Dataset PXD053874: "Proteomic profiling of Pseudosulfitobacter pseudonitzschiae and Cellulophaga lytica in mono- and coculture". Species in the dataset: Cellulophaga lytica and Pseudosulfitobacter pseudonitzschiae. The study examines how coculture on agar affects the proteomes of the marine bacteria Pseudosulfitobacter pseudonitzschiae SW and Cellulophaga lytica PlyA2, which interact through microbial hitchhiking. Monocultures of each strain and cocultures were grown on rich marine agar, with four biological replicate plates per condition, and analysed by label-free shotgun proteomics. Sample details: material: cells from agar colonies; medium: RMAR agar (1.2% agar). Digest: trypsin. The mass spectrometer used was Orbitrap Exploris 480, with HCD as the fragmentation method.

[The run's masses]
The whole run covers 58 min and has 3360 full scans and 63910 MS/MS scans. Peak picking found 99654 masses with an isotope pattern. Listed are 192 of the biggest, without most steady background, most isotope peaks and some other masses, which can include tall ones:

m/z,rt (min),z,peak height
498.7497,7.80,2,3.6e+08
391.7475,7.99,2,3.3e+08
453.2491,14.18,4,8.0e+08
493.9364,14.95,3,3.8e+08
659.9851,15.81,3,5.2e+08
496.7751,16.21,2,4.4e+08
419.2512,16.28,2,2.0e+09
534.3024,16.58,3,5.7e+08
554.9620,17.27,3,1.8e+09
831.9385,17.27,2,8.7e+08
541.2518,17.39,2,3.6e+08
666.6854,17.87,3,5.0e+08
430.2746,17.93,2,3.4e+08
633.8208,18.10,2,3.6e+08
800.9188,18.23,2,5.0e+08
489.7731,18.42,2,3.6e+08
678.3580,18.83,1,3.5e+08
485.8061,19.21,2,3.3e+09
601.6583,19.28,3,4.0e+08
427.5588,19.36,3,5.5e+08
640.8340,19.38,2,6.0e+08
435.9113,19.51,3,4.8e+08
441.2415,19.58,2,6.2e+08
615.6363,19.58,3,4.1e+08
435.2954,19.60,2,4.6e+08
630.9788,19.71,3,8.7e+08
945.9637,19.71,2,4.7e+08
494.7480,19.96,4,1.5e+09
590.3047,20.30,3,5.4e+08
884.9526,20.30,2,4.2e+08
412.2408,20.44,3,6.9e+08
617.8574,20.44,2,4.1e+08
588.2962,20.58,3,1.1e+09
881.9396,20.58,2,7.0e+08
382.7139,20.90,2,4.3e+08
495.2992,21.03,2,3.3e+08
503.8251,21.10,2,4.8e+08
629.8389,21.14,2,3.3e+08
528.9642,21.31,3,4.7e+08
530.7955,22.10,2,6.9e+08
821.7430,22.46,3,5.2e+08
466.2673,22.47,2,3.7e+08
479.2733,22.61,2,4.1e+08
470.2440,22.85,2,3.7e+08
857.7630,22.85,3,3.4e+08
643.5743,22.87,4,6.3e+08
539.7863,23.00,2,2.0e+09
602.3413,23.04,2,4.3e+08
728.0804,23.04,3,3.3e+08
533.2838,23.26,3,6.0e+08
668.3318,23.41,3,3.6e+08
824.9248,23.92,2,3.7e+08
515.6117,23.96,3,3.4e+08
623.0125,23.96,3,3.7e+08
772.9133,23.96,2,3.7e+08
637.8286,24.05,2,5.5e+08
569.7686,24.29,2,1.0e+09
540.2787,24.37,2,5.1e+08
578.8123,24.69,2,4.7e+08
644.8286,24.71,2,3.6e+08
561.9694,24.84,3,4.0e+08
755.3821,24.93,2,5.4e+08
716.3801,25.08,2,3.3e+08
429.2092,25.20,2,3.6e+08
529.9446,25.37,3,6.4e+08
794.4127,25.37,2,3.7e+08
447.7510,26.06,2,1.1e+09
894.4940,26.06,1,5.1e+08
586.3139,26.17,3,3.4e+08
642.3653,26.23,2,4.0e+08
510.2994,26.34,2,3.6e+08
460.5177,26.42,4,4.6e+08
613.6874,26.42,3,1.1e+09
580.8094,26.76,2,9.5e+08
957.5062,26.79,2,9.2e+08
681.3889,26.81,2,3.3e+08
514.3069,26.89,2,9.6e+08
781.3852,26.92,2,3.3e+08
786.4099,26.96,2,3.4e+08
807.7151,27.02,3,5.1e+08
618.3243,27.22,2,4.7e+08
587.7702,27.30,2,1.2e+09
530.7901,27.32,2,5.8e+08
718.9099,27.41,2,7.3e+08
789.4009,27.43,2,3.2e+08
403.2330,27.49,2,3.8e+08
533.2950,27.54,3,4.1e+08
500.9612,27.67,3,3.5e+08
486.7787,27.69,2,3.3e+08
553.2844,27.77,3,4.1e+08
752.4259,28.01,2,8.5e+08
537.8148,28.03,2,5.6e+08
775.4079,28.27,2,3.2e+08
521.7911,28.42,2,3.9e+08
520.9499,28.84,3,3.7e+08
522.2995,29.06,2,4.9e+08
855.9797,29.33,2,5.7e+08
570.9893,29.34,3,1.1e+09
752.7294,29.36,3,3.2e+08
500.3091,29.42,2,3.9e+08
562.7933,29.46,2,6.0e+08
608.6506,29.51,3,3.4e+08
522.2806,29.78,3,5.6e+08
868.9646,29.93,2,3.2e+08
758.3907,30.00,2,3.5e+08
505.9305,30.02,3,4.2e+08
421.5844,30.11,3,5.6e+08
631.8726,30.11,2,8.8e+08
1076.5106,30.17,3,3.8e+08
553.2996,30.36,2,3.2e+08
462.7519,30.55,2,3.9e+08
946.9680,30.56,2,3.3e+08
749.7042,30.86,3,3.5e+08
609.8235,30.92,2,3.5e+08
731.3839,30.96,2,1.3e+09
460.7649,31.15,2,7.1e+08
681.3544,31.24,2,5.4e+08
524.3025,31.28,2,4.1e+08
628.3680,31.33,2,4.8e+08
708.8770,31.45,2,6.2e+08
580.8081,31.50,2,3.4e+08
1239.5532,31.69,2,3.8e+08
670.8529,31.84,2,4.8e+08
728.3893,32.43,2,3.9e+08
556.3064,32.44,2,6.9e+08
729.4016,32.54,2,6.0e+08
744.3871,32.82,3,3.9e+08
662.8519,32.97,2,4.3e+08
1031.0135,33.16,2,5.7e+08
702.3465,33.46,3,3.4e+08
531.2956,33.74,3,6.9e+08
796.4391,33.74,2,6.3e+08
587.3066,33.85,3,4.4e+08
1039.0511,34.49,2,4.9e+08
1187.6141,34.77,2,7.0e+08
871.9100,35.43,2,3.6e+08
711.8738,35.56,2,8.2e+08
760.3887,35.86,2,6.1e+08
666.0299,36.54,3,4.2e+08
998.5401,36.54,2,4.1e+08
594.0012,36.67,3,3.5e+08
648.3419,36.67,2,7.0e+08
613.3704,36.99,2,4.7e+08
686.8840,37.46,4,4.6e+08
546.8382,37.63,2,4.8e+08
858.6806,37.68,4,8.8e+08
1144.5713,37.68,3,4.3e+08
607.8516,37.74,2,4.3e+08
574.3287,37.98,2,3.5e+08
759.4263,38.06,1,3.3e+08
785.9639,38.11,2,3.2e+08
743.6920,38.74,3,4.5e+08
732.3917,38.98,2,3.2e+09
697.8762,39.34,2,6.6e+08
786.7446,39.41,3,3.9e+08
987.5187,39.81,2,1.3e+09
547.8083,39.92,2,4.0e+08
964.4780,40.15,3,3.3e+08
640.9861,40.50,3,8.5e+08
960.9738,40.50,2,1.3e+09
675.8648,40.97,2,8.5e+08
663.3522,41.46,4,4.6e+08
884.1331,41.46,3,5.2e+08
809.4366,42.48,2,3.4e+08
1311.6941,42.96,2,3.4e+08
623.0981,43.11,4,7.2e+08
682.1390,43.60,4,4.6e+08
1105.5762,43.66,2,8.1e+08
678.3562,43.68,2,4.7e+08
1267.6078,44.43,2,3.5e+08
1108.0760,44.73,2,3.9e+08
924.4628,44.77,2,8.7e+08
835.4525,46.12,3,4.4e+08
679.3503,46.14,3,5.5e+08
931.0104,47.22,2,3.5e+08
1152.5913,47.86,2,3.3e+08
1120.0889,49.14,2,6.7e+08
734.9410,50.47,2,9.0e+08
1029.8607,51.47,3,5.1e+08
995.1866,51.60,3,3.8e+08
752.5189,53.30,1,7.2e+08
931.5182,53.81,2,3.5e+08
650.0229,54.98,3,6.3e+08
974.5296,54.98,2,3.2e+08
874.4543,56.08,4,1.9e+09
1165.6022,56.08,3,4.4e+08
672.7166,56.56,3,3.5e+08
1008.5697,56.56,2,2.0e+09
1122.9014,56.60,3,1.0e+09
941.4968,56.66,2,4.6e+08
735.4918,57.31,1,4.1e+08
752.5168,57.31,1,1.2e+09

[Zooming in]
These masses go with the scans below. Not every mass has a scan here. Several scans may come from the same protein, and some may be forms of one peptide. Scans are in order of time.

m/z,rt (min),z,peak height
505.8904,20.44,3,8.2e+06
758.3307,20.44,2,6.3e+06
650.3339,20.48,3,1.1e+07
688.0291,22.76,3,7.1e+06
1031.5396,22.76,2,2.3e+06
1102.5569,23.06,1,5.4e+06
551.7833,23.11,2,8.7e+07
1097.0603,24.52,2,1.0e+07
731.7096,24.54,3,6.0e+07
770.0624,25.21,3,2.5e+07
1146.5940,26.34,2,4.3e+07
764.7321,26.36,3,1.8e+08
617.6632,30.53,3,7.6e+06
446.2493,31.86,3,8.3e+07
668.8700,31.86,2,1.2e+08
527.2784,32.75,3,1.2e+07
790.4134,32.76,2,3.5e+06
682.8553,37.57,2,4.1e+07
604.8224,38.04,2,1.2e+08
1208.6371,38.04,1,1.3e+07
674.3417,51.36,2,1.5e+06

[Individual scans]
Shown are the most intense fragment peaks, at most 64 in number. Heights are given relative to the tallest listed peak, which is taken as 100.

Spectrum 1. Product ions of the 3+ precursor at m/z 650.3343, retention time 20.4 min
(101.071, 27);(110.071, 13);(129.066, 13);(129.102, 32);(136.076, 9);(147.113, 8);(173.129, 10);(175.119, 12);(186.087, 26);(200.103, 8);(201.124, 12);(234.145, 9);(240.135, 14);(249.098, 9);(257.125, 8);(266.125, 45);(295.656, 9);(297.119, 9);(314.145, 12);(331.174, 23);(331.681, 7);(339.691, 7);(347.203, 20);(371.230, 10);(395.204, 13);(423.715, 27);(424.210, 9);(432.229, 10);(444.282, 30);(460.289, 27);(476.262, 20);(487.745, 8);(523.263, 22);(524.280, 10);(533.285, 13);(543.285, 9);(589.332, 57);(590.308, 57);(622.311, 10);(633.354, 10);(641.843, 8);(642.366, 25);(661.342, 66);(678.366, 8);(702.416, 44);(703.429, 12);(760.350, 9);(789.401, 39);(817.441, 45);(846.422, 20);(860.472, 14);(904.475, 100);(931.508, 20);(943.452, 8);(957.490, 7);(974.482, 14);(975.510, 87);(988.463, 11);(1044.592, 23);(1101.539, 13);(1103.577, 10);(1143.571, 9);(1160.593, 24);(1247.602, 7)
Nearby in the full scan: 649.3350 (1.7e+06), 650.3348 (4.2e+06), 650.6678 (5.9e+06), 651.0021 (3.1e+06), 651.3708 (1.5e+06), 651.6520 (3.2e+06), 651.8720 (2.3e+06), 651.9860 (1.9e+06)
Leading candidate: HQPLGGAQGQASDIEITAR
P(correct): 99%
Peak assignments: y1 +R (175.119) | y3 +TA (347.203) | y4 +I (460.289) | y5 +E (589.332) | y6 +I (702.416) | y7 +D (817.441) | y8 +S (904.475) | y9 +A (975.510) | y10 +Q (1103.577) | y11 +G (1160.593) | b2 +HQ (266.125) | b4 +PL (476.262) | b5 +G (533.285) | b6 +G (590.308) | b6 2+ (295.656) | b7 +A (661.342) | b7 2+ (331.174) | b8 +Q (789.401) | b8 2+ (395.204) | b9 +G (846.422) | b9 2+ (423.715) | b10 +Q (974.482) | b10 2+ (487.745) | b11 2+ +A (523.263) | y10-H2O 2+ (543.285) | y11-NH3 (1143.571) | b2-NH3 (249.098) | internal GA (129.066) | internal QG (186.087) | internal AQ (200.103) | internal GAQ (257.125) | internal QGQ (314.145) | internal PLGGAQ (524.280) | immonium Q (101.071) | immonium H (110.071)

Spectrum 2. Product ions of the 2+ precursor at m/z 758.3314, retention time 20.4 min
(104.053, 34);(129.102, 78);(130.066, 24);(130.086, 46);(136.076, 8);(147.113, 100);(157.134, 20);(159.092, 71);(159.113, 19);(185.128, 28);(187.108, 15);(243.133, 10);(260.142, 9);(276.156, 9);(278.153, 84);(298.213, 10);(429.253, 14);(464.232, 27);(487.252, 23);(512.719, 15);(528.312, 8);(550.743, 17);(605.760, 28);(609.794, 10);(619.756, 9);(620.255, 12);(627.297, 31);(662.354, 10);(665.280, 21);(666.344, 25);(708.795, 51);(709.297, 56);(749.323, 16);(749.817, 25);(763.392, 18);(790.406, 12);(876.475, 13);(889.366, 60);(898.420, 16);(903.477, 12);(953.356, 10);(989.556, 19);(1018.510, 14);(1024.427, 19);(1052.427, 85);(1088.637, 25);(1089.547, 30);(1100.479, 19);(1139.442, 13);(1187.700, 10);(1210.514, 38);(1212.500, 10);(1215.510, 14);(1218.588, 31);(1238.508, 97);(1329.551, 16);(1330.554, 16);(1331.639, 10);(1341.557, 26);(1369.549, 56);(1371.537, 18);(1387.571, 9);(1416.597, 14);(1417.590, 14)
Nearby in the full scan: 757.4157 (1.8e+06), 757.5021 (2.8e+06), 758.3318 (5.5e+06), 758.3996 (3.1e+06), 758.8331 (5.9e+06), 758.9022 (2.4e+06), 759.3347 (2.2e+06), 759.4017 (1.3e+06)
Leading candidate: VSNDSDRDYWMK
P(correct): 99%
Peak assignments: y1 +K (147.113) | y2 +M (278.153) | y3 +W (464.232) | y4 +Y (627.297) | y6 +RD (898.420) | y8 +SD (1100.479) | y8 2+ (550.743) | y9 +D (1215.510) | y10 +N (1329.551) | y10 2+ (665.280) | y11 2+ +S (708.795) | b2 +VS (187.108) | b8 (889.366) | b9 +Y (1052.427) | b10 +W (1238.508) | b10 2+ (619.756) | b11 +M (1369.549) | y1-H2O (129.102) | y1-NH3 (130.086) | y2-H2O (260.142) | a2 (159.113) | a9 (1024.427) | a10 (1210.514) | a11 (1341.557) | precursor-H2O 2+ (749.323) | precursor-NH3 2+ (749.817) | immonium M (104.053) | immonium Y (136.076) | immonium W (159.092) | b10 2+ iso1 (620.255) | y11 2+ iso1 (709.297) | y10 iso1 (1330.554)

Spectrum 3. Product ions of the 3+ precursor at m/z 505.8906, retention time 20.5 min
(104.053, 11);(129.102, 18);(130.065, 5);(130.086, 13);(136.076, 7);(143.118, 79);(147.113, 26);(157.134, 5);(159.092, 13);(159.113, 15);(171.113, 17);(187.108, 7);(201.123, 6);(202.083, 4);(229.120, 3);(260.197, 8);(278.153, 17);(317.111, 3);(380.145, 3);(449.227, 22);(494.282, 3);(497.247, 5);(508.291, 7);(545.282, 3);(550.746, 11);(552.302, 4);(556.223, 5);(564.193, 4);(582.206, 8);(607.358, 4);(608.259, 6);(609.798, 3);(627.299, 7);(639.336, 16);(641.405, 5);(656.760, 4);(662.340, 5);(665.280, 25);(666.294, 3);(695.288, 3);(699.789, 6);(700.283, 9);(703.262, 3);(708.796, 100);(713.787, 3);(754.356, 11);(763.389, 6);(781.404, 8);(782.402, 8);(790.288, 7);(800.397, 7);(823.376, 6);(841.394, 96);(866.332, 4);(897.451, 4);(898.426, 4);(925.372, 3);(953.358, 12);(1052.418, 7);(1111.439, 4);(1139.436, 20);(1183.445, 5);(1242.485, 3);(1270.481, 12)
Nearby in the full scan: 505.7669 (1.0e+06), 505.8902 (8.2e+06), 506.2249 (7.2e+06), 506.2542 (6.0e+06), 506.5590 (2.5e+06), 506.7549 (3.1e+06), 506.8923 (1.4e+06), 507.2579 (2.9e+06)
The same neutral mass as scan 2, in a different charge state and at about the same time. Shared peaks include that scan's b2, y1, y2, y4, y6, y8 2+, y10 2+ and y11 2+.
Leading candidate: VSNDSDRDYWMK
P(correct): 99%
Peak assignments: y1 +K (147.113) | y2 +M (278.153) | y4 +YW (627.299) | y6 +RD (898.426) | y8 2+ +SD (550.746) | y9 2+ +D (608.259) | y10 2+ +N (665.280) | y11 2+ +S (708.796) | b2 +VS (187.108) | y1-H2O (129.102) | y1-NH3 (130.086) | y11-H2O 2+ (699.789) | y11-NH3 2+ (700.283) | a2 (159.113) | internal SND (317.111) | immonium M (104.053) | immonium Y (136.076) | immonium W (159.092)

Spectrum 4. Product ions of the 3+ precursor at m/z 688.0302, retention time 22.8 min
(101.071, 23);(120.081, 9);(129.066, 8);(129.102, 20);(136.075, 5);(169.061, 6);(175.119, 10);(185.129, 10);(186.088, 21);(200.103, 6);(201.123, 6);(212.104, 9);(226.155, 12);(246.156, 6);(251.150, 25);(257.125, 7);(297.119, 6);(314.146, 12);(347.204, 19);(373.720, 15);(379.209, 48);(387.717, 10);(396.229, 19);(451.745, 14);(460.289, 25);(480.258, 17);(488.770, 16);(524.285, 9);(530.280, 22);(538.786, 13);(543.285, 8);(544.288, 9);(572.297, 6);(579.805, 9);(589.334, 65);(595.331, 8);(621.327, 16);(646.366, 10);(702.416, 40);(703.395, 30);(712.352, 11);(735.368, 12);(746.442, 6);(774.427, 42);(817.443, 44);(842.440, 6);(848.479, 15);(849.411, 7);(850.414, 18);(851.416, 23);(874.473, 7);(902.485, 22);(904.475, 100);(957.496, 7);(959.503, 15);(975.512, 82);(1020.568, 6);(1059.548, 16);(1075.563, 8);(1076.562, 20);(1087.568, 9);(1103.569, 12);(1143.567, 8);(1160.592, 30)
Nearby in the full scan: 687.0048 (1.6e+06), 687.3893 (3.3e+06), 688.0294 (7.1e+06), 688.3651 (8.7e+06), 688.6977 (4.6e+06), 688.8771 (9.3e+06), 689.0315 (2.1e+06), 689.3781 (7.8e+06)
Against scan 1, the neutral mass is about 113.09 Da heavier. Shared peaks include scan 1's y3, y4, y6, y7, y8, y9, y10 and y11. Shifted by that mass, divided by the ion's charge: scan 1's b2 to 379.209 (b3 here), b5 to 646.366 (b6 here), b6 to 703.395 (b7 here), b7 to 774.427 (b8 here), b7 2+ to 387.717 (b8 2+ here).
Leading candidate: IHQPLGGAQGQASDIEITAR
P(correct): 99%
Peak assignments: y1 +R (175.119) | y2 +A (246.156) | y3 +T (347.204) | y4 +I (460.289) | y6 +IE (702.416) | y7 +D (817.443) | y8 +S (904.475) | y9 +A (975.512) | y10 +Q (1103.569) | y11 +G (1160.592) | y17 2+ (842.440) | b2 +IH (251.150) | b3 +Q (379.209) | b6 +PLG (646.366) | b7 +G (703.395) | b8 +A (774.427) | b8 2+ (387.717) | b9 +Q (902.485) | b9 2+ (451.745) | b10 +G (959.503) | b10 2+ (480.258) | b11 +Q (1087.568) | b11 2+ (544.288) | b12 2+ +A (579.805) | y9-H2O (957.496) | y10-H2O 2+ (543.285) | y11-NH3 (1143.567) | internal GA (129.066) | internal QG (186.088) | internal AQ (200.103) | internal GAQ (257.125) | internal QGQ (314.146) | internal PLGGAQ (524.285) | immonium Q (101.071)

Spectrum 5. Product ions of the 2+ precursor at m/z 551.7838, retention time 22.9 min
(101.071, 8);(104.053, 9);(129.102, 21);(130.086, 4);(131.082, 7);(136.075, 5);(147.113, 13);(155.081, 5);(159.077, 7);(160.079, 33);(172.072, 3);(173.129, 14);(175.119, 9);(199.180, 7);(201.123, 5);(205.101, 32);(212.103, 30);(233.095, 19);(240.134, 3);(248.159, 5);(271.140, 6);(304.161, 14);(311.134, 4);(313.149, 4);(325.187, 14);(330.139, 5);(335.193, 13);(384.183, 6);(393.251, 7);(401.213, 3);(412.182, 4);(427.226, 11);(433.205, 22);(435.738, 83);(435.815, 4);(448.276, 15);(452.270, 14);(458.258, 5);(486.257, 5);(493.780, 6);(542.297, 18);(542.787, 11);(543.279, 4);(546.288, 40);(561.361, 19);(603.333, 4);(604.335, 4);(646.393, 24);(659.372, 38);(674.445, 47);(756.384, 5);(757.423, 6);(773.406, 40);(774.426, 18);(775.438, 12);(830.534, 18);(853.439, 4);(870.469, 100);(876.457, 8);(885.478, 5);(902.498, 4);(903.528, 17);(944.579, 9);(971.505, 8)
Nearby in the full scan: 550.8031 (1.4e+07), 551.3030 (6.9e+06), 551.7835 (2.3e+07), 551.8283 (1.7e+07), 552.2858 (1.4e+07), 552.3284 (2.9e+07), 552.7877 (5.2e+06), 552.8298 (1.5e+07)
Leading candidate: MTPNIIEER
P(correct): 99%
Peak assignments: y1 +R (175.119) | y2 +E (304.161) | y3 +E (433.205) | y4 +I (546.288) | y5 +I (659.372) | y7 +PN (870.469) | y7 2+ (435.738) | y8 2+ +T (486.257) | b2 +MT (233.095) | y6-NH3 (756.384) | y7-NH3 (853.439) | y7-NH3 2+ (427.226) | a2 (205.101) | internal PN (212.103) | internal TPN (313.149) | internal PNI (325.187) | immonium M (104.053)

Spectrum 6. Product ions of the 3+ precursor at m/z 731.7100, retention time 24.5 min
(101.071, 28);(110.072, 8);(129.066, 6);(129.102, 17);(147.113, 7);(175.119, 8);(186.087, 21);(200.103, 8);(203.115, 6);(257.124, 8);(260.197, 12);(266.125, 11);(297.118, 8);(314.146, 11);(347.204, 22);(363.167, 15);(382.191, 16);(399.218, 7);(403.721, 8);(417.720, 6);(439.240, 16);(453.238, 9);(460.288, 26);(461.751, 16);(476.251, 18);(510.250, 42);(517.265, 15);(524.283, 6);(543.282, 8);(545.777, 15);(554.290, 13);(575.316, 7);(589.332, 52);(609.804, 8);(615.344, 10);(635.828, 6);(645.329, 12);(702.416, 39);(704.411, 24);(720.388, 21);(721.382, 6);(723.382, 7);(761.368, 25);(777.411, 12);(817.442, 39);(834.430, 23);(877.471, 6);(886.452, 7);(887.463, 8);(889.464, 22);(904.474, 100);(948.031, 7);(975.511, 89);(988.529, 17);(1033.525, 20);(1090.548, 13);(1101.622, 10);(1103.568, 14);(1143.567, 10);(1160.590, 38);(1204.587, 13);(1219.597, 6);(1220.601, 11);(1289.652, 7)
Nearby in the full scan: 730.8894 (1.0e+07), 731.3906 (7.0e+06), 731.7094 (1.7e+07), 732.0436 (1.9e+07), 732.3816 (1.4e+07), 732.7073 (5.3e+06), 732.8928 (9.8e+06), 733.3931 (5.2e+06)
Compared with scan 4, the neutral mass is about 131.04 Da heavier. The peaks in common include scan 4's y3, y4, y6, y7, y8, y9, y10 and y11. Shifted by that mass, divided by the ion's charge: that scan's b2 to 382.191 (b3 here), b3 to 510.250 (b4 here), b6 to 777.411 (b7 here), b7 to 834.430 (b8 here), b8 2+ to 453.238 (b9 2+ here).
Leading candidate: MIHQPLGGAQGQASDIEITAR
P(correct): 99%
Peak assignments: y1 +R (175.119) | y3 +TA (347.204) | y4 +I (460.288) | y5 +E (589.332) | y6 +I (702.416) | y7 +D (817.442) | y8 +S (904.474) | y9 +A (975.511) | y10 +Q (1103.568) | y11 +G (1160.590) | b3 +MIH (382.191) | b4 +Q (510.250) | b6 +PL (720.388) | b7 +G (777.411) | b8 +G (834.430) | b8 2+ (417.720) | b9 2+ +A (453.238) | b10 +Q (1033.525) | b10 2+ (517.265) | b11 +G (1090.548) | b11 2+ (545.777) | b12 2+ +Q (609.804) | b13 +A (1289.652) | b13 2+ (645.329) | y10-H2O 2+ (543.282) | y11-NH3 (1143.567) | y12-H2O 2+ (635.828) | b9-H2O (887.463) | internal GA (129.066) | internal QG (186.087) | internal AQ (200.103) | internal GAQ (257.124) | internal HQ (266.125) | internal QGQ (314.146) | internal PLGGAQ (524.283) | immonium Q (101.071) | immonium H (110.072)

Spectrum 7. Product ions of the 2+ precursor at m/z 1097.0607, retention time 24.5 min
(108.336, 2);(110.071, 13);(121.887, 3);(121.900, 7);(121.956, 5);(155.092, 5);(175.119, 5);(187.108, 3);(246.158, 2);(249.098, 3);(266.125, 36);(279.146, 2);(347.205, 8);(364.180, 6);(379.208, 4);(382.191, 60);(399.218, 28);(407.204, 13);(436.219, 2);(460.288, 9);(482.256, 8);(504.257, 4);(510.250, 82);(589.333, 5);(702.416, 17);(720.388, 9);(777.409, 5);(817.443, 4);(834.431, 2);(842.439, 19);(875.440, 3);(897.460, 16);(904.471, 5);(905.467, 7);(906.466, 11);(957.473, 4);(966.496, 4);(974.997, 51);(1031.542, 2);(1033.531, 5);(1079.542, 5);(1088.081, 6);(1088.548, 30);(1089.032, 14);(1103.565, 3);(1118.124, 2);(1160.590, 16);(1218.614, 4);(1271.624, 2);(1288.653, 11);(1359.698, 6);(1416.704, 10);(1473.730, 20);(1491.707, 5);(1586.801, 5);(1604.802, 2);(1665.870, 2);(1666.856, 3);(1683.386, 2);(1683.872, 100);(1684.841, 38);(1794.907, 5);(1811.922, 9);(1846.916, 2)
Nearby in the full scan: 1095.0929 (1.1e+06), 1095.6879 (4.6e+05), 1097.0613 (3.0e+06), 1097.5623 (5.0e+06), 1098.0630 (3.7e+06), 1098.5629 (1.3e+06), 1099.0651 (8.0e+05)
Same neutral mass as scan 6, at another charge and at about the same time. The peaks in common include scan 6's y3, y4, y5, y6, y7, y8, y10 and y11.
Leading candidate: MIHQPLGGAQGQASDIEITAR
P(correct): 99%
Peak assignments: y1 +R (175.119) | y2 +A (246.158) | y3 +T (347.205) | y4 +I (460.288) | y5 +E (589.333) | y6 +I (702.416) | y7 +D (817.443) | y8 +S (904.471) | y10 +QA (1103.565) | y11 +G (1160.590) | y12 +Q (1288.653) | y13 +A (1359.698) | y14 +G (1416.704) | y15 +G (1473.730) | y16 +L (1586.801) | y17 +P (1683.872) | y17 2+ (842.439) | y18 +Q (1811.922) | y18 2+ (906.466) | y19 2+ +H (974.997) | y20 2+ +I (1031.542) | b3 +MIH (382.191) | b4 +Q (510.250) | b6 +PL (720.388) | b7 +G (777.409) | b8 +G (834.431) | b9 +A (905.467) | b10 +Q (1033.531) | b12 +GQ (1218.614) | b15 +ASD (1491.707) | b16 +I (1604.802) | b18 +EI (1846.916) | y17-H2O (1665.870) | y17-NH3 (1666.856) | y18-NH3 (1794.907) | y18-H2O 2+ (897.460) | b3-H2O (364.180) | b13-H2O (1271.624) | a4 (482.256) | precursor-NH3 2+ (1088.548) | internal HQ (266.125) | internal IHQ (379.208) | immonium H (110.071)

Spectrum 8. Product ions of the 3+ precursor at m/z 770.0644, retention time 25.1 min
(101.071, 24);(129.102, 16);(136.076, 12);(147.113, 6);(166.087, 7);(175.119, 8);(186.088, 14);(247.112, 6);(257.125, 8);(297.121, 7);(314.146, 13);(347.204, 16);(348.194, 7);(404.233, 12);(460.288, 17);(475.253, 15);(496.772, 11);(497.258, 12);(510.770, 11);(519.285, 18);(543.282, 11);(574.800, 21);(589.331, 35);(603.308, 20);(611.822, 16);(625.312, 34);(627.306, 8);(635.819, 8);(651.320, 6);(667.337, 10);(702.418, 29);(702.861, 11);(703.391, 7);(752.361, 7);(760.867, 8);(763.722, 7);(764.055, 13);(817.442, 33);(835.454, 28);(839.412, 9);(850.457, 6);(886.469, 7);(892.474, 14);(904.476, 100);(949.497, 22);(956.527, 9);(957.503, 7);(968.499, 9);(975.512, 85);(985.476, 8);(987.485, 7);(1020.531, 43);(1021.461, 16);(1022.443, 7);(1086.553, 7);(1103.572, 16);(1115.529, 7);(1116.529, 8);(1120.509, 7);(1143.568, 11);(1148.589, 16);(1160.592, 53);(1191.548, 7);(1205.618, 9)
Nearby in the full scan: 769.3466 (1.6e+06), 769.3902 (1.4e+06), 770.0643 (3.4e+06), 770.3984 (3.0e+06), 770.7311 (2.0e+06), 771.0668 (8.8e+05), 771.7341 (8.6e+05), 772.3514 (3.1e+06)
Compared with scan 6, this peptide measures about 115.06 Da heavier. Shared peaks include that scan's y4, y5, y6, y7, y8, y9, y10 and y11. Moved by the same mass: scan 6's b3 to 497.258 (b4 here), b4 to 625.312 (b5 here), b6 to 835.454 (b7 here), b7 to 892.474 (b8 here), b8 to 949.497 (b9 here).
Leading candidate: VM[+15.9949]IHQPLGGAQGQASDIEITAR
P(correct): 99%
Peak assignments: y1 +R (175.119) | y3 +TA (347.204) | y4 +I (460.288) | y5 +E (589.331) | y6 +I (702.418) | y7 +D (817.442) | y8 +S (904.476) | y9 +A (975.512) | y10 +Q (1103.572) | y11 +G (1160.592) | b2 +VM[+15.9949] (247.112) | b4 +IH (497.258) | b5 +Q (625.312) | b7 +PL (835.454) | b8 +G (892.474) | b9 +G (949.497) | b9 2+ (475.253) | b10 +A (1020.531) | b10 2+ (510.770) | b11 +Q (1148.589) | b11 2+ (574.800) | b12 +G (1205.618) | b12 2+ (603.308) | b13 2+ +Q (667.337) | b14 2+ +A (702.861) | y8-H2O (886.469) | y9-H2O (957.503) | y10-NH3 (1086.553) | y10-H2O 2+ (543.282) | y11-NH3 (1143.568) | y12-H2O 2+ (635.819) | b10-CH4SO (956.527) | precursor-H2O 3+ (764.055) | internal QG (186.088) | internal GAQ (257.125) | internal QGQ (314.146) | immonium Q (101.071)

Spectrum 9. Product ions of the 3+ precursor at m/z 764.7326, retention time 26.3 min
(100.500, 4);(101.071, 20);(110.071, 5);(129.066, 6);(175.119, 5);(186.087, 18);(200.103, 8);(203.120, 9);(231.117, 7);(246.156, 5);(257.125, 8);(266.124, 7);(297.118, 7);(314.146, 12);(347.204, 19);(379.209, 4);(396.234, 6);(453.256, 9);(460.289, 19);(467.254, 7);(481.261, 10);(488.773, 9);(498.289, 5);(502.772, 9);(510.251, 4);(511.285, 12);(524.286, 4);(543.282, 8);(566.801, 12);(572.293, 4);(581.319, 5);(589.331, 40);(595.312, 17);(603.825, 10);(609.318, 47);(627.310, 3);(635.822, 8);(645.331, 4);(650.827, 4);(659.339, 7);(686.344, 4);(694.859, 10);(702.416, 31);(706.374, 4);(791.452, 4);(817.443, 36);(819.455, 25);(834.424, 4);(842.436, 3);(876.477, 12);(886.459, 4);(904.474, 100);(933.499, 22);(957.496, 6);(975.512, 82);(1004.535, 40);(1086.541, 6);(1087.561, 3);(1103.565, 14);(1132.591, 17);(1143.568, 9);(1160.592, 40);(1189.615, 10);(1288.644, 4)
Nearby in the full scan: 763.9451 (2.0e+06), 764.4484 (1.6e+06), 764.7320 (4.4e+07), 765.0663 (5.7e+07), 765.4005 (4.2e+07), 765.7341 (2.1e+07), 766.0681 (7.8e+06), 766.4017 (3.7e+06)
Compared with scan 8, the neutral mass is about 16.00 Da lighter. The peaks in common include scan 8's y4, y5, y6, y7, y8, y9, y10 and y11. Moved by the same mass: scan 8's b2 to 231.117, b4 to 481.261, b5 to 609.318, b7 to 819.455, b8 to 876.477.
Leading candidate: VMIHQPLGGAQGQASDIEITAR
P(correct): 99%
Peak assignments: y1 +R (175.119) | y2 +A (246.156) | y3 +T (347.204) | y4 +I (460.289) | y5 +E (589.331) | y6 +I (702.416) | y7 +D (817.443) | y8 +S (904.474) | y9 +A (975.512) | y10 +Q (1103.565) | y11 +G (1160.592) | y12 +Q (1288.644) | y17 2+ (842.436) | b2 +VM (231.117) | b4 +IH (481.261) | b5 +Q (609.318) | b6 +P (706.374) | b7 +L (819.455) | b8 +G (876.477) | b9 +G (933.499) | b9 2+ (467.254) | b10 +A (1004.535) | b10 2+ (502.772) | b11 +Q (1132.591) | b11 2+ (566.801) | b12 +G (1189.615) | b12 2+ (595.312) | b13 2+ +Q (659.339) | b14 2+ +A (694.859) | y8-H2O (886.459) | y9-H2O (957.496) | y10-NH3 (1086.541) | y10-H2O 2+ (543.282) | y11-NH3 (1143.568) | y12-H2O 2+ (635.822) | b13-NH3 2+ (650.827) | b14-NH3 2+ (686.344) | a2 (203.120) | a5 (581.319) | internal GA (129.066) | internal QG (186.087) | internal AQ (200.103) | internal GAQ (257.125) | internal HQ (266.124) | internal QGQ (314.146) | internal IHQ (379.209) | internal MIHQ (510.251) | internal PLGGAQ (524.286) | immonium Q (101.071) | immonium H (110.071)

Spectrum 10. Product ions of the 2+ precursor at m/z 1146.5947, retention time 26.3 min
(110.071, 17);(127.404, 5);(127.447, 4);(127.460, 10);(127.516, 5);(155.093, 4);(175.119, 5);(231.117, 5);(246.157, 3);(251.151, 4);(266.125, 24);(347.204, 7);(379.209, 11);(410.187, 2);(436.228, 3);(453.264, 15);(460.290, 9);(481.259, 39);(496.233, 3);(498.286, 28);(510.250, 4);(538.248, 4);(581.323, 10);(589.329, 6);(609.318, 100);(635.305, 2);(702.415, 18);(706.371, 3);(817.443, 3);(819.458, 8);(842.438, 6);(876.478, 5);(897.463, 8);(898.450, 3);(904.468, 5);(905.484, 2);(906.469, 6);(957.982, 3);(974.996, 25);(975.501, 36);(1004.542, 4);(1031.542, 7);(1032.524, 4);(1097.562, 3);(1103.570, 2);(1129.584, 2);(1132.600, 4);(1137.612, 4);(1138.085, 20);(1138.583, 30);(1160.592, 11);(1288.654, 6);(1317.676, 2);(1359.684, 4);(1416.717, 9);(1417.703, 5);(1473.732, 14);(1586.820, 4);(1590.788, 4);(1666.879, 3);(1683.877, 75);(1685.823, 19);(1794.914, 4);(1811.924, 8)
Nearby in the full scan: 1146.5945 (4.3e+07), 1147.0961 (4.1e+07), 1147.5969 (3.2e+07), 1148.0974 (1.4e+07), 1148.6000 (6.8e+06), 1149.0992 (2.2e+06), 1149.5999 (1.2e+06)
The same neutral mass as scan 9, at another charge and at about the same time. Shared peaks include that scan's y6, y7, y8, y9, y10, y11, y12 and y17 2+.
Leading candidate: VMIHQPLGGAQGQASDIEITAR
P(correct): 99%
Peak assignments: y1 +R (175.119) | y2 +A (246.157) | y3 +T (347.204) | y4 +I (460.290) | y5 +E (589.329) | y6 +I (702.415) | y7 +D (817.443) | y8 +S (904.468) | y9 +A (975.501) | y10 +Q (1103.570) | y11 +G (1160.592) | y12 +Q (1288.654) | y13 +A (1359.684) | y14 +G (1416.717) | y15 +G (1473.732) | y16 +L (1586.820) | y17 +P (1683.877) | y17 2+ (842.438) | y18 +Q (1811.924) | y18 2+ (906.469) | y19 2+ +H (974.996) | y20 2+ +I (1031.542) | b2 +VM (231.117) | b4 +IH (481.259) | b5 +Q (609.318) | b6 +P (706.371) | b7 +L (819.458) | b8 +G (876.478) | b10 +GA (1004.542) | b11 +Q (1132.600) | b13 +GQ (1317.676) | b16 +ASD (1590.788) | y18-NH3 (1794.914) | y18-H2O 2+ (897.463) | a4 (453.264) | a5 (581.323) | precursor-NH3 2+ (1138.085) | internal IH (251.151) | internal HQ (266.125) | internal IHQ (379.209) | internal MIHQ (510.250) | immonium H (110.071) | precursor-NH3 2+ iso1 (1138.583)

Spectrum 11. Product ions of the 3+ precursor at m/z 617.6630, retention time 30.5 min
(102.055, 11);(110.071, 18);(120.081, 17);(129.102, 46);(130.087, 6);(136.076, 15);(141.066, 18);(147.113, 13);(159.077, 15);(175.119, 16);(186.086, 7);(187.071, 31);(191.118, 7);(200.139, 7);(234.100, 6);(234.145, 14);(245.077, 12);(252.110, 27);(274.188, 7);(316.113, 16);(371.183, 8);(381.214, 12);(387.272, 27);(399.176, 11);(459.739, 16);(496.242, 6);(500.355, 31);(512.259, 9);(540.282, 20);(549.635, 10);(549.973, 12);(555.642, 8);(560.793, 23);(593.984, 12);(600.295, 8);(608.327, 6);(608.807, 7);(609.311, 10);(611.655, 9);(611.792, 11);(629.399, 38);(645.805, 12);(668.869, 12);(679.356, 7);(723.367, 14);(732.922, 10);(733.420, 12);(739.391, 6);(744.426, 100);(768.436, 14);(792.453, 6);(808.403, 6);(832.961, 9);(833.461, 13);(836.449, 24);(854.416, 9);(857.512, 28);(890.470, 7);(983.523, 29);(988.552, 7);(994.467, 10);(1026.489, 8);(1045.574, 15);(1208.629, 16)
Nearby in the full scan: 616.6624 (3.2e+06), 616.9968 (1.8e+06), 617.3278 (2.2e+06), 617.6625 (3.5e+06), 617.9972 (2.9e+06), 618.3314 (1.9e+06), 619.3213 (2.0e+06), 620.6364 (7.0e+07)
Leading candidate: ADEAKKYGMIDEILVR
P(correct): 99%
Peak assignments: y1 +R (175.119) | y2 +V (274.188) | y3 +L (387.272) | y4 +I (500.355) | y5 +E (629.399) | y6 +D (744.426) | y7 +I (857.512) | y8 +M (988.552) | y9 +G (1045.574) | y10 +Y (1208.629) | y11 2+ +K (668.869) | y12 2+ +K (732.922) | y13 2+ +A (768.436) | y14 2+ +E (832.961) | y14 3+ (555.642) | y15 2+ +D (890.470) | y15 3+ (593.984) | b2 +AD (187.071) | b3 +E (316.113) | b9 (994.467) | b11 2+ +ID (611.792) | a2 (159.077) | precursor-H2O 3+ (611.655) | internal AK (200.139) | internal DE (245.077) | immonium E (102.055) | immonium Y (136.076) | y12 2+ iso1 (733.420) | y14 2+ iso1 (833.461)

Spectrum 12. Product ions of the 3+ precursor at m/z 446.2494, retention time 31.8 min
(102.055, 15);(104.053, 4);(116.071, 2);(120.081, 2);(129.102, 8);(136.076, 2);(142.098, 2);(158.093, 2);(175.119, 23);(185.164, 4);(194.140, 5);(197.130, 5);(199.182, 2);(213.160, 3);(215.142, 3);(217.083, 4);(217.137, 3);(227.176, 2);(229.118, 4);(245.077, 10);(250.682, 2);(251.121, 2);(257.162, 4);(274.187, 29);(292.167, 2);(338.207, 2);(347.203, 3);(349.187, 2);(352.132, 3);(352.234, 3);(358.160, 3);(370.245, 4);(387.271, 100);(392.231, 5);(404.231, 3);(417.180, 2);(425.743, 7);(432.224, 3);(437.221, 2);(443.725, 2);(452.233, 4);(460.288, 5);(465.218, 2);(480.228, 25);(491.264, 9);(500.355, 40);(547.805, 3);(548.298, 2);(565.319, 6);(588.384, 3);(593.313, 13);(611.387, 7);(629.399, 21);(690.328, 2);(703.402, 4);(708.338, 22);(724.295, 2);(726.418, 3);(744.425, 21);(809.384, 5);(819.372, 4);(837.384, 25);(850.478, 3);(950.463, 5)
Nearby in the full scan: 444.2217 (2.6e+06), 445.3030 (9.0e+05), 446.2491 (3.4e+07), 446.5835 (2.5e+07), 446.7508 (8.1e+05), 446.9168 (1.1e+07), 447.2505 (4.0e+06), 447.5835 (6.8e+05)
Compared with scan 11, this peptide measures about 514.24 Da lighter. The peaks in common include that scan's y1, y2, y3, y4, y5 and y6. Moved by the same mass: that scan's b9 to 480.228 (b4 here).
Leading candidate: KYGMIDEILVR
P(correct): 99%
Peak assignments: y1 +R (175.119) | y2 +V (274.187) | y3 +L (387.271) | y3 2+ (194.140) | y4 +I (500.355) | y4 2+ (250.682) | y5 +E (629.399) | y6 +D (744.425) | b2 +KY (292.167) | b3 +G (349.187) | b4 +M (480.228) | b5 +I (593.313) | b6 +D (708.338) | b7 +E (837.384) | b8 +I (950.463) | y1-NH3 (158.093) | y2-NH3 (257.162) | y3-NH3 (370.245) | y5-H2O (611.387) | y6-H2O (726.418) | b6-H2O (690.328) | b7-H2O (819.372) | a4 (452.233) | a5 (565.319) | a7 (809.384) | internal LV-CO (185.164) | internal IL-CO (199.182) | internal LV (213.160) | internal DE-CO (217.083) | internal IL (227.176) | internal ID (229.118) | internal DE (245.077) | internal YGM (352.132) | internal IDE (358.160) | internal GMID (417.180) | internal YGMI (465.218) | immonium E (102.055) | immonium M (104.053) | immonium Y (136.076)

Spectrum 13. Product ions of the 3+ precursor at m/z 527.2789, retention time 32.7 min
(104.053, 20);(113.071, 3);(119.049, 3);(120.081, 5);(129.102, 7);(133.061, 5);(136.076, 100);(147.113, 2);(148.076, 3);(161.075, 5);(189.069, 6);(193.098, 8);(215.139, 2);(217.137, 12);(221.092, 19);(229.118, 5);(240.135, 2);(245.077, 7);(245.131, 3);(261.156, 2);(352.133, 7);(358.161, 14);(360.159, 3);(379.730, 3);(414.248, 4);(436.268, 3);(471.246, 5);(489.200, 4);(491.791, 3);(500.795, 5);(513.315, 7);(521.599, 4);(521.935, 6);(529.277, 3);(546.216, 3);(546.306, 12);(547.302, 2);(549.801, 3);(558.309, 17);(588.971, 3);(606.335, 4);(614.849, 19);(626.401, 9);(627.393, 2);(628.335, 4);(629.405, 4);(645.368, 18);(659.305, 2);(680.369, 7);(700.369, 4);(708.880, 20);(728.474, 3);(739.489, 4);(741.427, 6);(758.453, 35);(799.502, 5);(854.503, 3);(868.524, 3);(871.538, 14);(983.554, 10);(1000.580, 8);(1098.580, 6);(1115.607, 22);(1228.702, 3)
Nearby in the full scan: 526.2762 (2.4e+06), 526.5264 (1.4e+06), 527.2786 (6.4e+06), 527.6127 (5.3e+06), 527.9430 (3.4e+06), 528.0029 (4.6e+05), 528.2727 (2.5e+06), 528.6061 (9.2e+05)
Leading candidate: YGMIDEILVREKN
P(correct): 99%
Peak assignments: y1 +N (133.061) | y2 +K (261.156) | y5 +VRE (645.368) | y6 +L (758.453) | y6 2+ (379.730) | y7 +I (871.538) | y7 2+ (436.268) | y8 +E (1000.580) | y8 2+ (500.795) | y9 +D (1115.607) | y9 2+ (558.309) | y10 +I (1228.702) | y10 2+ (614.849) | y11 2+ +M (680.369) | y12 2+ +G (708.880) | b2 +YG (221.092) | b3 +M (352.133) | y4-NH3 (529.277) | y6-NH3 (741.427) | y7-NH3 (854.503) | y8-NH3 (983.554) | y8-H2O 2+ (491.791) | y9-NH3 (1098.580) | y10-NH3 2+ (606.335) | y12-NH3 2+ (700.369) | a2 (193.098) | precursor-NH3 3+ (521.599) | internal GM-CO (161.075) | internal GM (189.069) | internal MI-CO (217.137) | internal ID (229.118) | internal DE (245.077) | internal MI (245.131) | internal IDE (358.161) | internal MID (360.159) | internal REK (414.248) | internal IDEI (471.246) | internal MIDE (489.200) | internal VREK (513.315) | immonium M (104.053) | immonium Y (136.076) | precursor-NH3 3+ iso1 (521.935)

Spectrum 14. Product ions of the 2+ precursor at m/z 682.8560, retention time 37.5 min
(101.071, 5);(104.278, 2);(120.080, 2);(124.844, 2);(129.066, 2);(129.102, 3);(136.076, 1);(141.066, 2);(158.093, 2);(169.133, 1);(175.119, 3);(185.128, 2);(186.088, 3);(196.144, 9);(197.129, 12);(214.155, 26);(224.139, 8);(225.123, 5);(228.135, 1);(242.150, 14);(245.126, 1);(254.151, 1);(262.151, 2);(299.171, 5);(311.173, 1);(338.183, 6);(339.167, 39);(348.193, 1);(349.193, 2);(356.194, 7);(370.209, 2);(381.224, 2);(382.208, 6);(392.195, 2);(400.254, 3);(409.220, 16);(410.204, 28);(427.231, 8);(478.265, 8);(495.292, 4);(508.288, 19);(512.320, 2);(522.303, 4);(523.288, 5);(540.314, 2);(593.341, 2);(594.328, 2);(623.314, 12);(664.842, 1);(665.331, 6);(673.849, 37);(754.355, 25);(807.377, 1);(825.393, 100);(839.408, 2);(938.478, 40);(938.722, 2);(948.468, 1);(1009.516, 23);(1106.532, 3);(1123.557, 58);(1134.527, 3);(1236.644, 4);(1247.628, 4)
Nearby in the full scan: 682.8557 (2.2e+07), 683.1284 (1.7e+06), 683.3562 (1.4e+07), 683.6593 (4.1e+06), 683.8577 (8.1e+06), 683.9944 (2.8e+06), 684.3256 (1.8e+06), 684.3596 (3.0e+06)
Leading candidate: QLNAIAMDVFSR
P(correct): 99%
Peak assignments: y1 +R (175.119) | y2 +S (262.151) | y3 +F (409.220) | y4 +V (508.288) | y5 +D (623.314) | y6 +M (754.355) | y7 +A (825.393) | y8 +I (938.478) | y9 +A (1009.516) | y10 +N (1123.557) | y11 +L (1236.644) | b2 +QL (242.150) | b3 +N (356.194) | b4 +A (427.231) | b5 +I (540.314) | y1-NH3 (158.093) | y2-NH3 (245.126) | y3-NH3 (392.195) | y7-H2O (807.377) | y10-NH3 (1106.532) | b2-H2O (224.139) | b2-NH3 (225.123) | b3-H2O (338.183) | b3-NH3 (339.167) | b4-NH3 (410.204) | b5-H2O (522.303) | b5-NH3 (523.288) | b6-H2O (593.341) | b6-NH3 (594.328) | b8-H2O (839.408) | a1 (101.071) | a2 (214.155) | a5 (512.320) | precursor-H2O 2+ (673.849) | internal AI (185.128) | internal NA (186.088) | internal LN (228.135) | internal LNA (299.171) | internal NAIA (370.209) | immonium F (120.080)

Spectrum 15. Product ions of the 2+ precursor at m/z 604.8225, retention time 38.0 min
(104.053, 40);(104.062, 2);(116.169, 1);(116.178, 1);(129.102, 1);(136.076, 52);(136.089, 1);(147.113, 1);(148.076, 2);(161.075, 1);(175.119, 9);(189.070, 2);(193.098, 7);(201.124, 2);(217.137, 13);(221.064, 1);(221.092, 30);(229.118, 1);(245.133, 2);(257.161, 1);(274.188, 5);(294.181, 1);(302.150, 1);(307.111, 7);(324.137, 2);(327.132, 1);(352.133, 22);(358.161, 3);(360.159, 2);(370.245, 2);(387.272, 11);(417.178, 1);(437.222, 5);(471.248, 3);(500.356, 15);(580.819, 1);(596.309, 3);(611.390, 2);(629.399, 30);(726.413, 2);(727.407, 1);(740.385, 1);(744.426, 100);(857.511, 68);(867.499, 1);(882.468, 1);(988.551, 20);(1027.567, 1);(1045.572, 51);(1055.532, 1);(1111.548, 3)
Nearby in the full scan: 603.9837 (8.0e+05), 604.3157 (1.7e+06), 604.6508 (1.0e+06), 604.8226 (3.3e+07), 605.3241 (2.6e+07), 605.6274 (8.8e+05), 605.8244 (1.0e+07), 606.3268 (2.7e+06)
Against scan 12, the neutral mass is about 128.10 Da lighter. The peaks in common include that scan's y1, y2, y3, y4, y5 and y6. Shifted by that mass: scan 12's b3 to 221.092 (b2 here), b4 to 352.133 (b3 here).
Leading candidate: YGMIDEILVR
P(correct): 99%
Peak assignments: y1 +R (175.119) | y2 +V (274.188) | y3 +L (387.272) | y4 +I (500.356) | y5 +E (629.399) | y6 +D (744.426) | y7 +I (857.511) | y8 +M (988.551) | y9 +G (1045.572) | b2 +YG (221.092) | b3 +M (352.133) | y2-NH3 (257.161) | y3-NH3 (370.245) | y5-H2O (611.390) | y6-H2O (726.413) | y9-H2O (1027.567) | a2 (193.098) | a3 (324.137) | precursor-NH3 2+ (596.309) | internal GM-CO (161.075) | internal GM (189.070) | internal ID-CO (201.124) | internal MI-CO (217.137) | internal ID (229.118) | internal MI (245.133) | internal IDE (358.161) | internal MID (360.159) | internal GMID (417.178) | internal IDEI (471.248) | immonium M (104.053) | immonium Y (136.076)

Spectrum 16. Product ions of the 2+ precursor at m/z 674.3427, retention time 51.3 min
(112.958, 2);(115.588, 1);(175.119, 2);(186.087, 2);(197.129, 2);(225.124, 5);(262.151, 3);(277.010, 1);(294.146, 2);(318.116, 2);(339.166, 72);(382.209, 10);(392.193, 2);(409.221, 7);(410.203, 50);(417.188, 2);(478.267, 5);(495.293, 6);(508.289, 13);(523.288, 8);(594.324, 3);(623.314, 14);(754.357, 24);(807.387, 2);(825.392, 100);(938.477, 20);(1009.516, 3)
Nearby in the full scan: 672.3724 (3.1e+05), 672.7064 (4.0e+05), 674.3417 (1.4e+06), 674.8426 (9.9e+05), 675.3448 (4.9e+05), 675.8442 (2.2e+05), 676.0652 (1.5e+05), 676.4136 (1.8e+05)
Compared with scan 14, this peptide measures about 17.03 Da lighter. Shared peaks include scan 14's y2, y3, y4, y5, y6, y7, y8 and y9. Shifted by that mass: scan 14's b2 to 225.124, b3 to 339.166, b4 to 410.203, b5 to 523.288.
Leading candidate: [-17.0265]-QLNAIAMDVFSR
P(correct): 99%
Peak assignments: y1 +R (175.119) | y2 +S (262.151) | y3 +F (409.221) | y4 +V (508.289) | y5 +D (623.314) | y6 +M (754.357) | y7 +A (825.392) | y8 +I (938.477) | y9 +A (1009.516) | b2 +[-17.0265]-QL (225.124) | b3 +N (339.166) | b4 +A (410.203) | b5 +I (523.288) | b6 +A (594.324) | y7-H2O (807.387) | b4-H2O (392.193) | a2 (197.129) | a4 (382.209) | a5 (495.293) | internal NA (186.087)

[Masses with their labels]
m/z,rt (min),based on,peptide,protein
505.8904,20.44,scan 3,VSNDSDRDYWMK,clpP
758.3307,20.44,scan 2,VSNDSDRDYWMK,clpP
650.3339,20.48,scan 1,HQPLGGAQGQASDIEITAR,clpP
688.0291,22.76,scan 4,IHQPLGGAQGQASDIEITAR,clpP
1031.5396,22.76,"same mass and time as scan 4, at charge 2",IHQPLGGAQGQASDIEITAR,clpP
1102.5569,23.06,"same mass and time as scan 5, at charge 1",MTPNIIEER,clpP
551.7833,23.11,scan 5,MTPNIIEER,clpP
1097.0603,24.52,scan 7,MIHQPLGGAQGQASDIEITAR,clpP
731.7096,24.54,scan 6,MIHQPLGGAQGQASDIEITAR,clpP
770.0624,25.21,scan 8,VM[+15.9949]IHQPLGGAQGQASDIEITAR,clpP
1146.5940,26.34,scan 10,VMIHQPLGGAQGQASDIEITAR,clpP
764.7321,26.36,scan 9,VMIHQPLGGAQGQASDIEITAR,clpP
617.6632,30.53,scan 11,ADEAKKYGMIDEILVR,clpP
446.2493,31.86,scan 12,KYGMIDEILVR,clpP
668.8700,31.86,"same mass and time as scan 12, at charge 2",KYGMIDEILVR,clpP
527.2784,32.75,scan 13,YGMIDEILVREKN,clpP
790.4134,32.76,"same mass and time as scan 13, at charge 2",YGMIDEILVREKN,clpP
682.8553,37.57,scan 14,QLNAIAMDVFSR,clpP
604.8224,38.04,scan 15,YGMIDEILVR,clpP
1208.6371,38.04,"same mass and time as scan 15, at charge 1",YGMIDEILVR,clpP
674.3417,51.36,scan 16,[-17.0265]-QLNAIAMDVFSR,clpP

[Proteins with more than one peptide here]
- Scans 1, 2, 3, 4, 5, 6, 7, 8, 9, 10, 11, 12, 13, 14, 15 and 16: 11 peptides of ATP-dependent Clp protease proteolytic subunit (clpP, F0RD59). These scans cover residues 34-54, 151-172 and 196-226 of its 226 residues.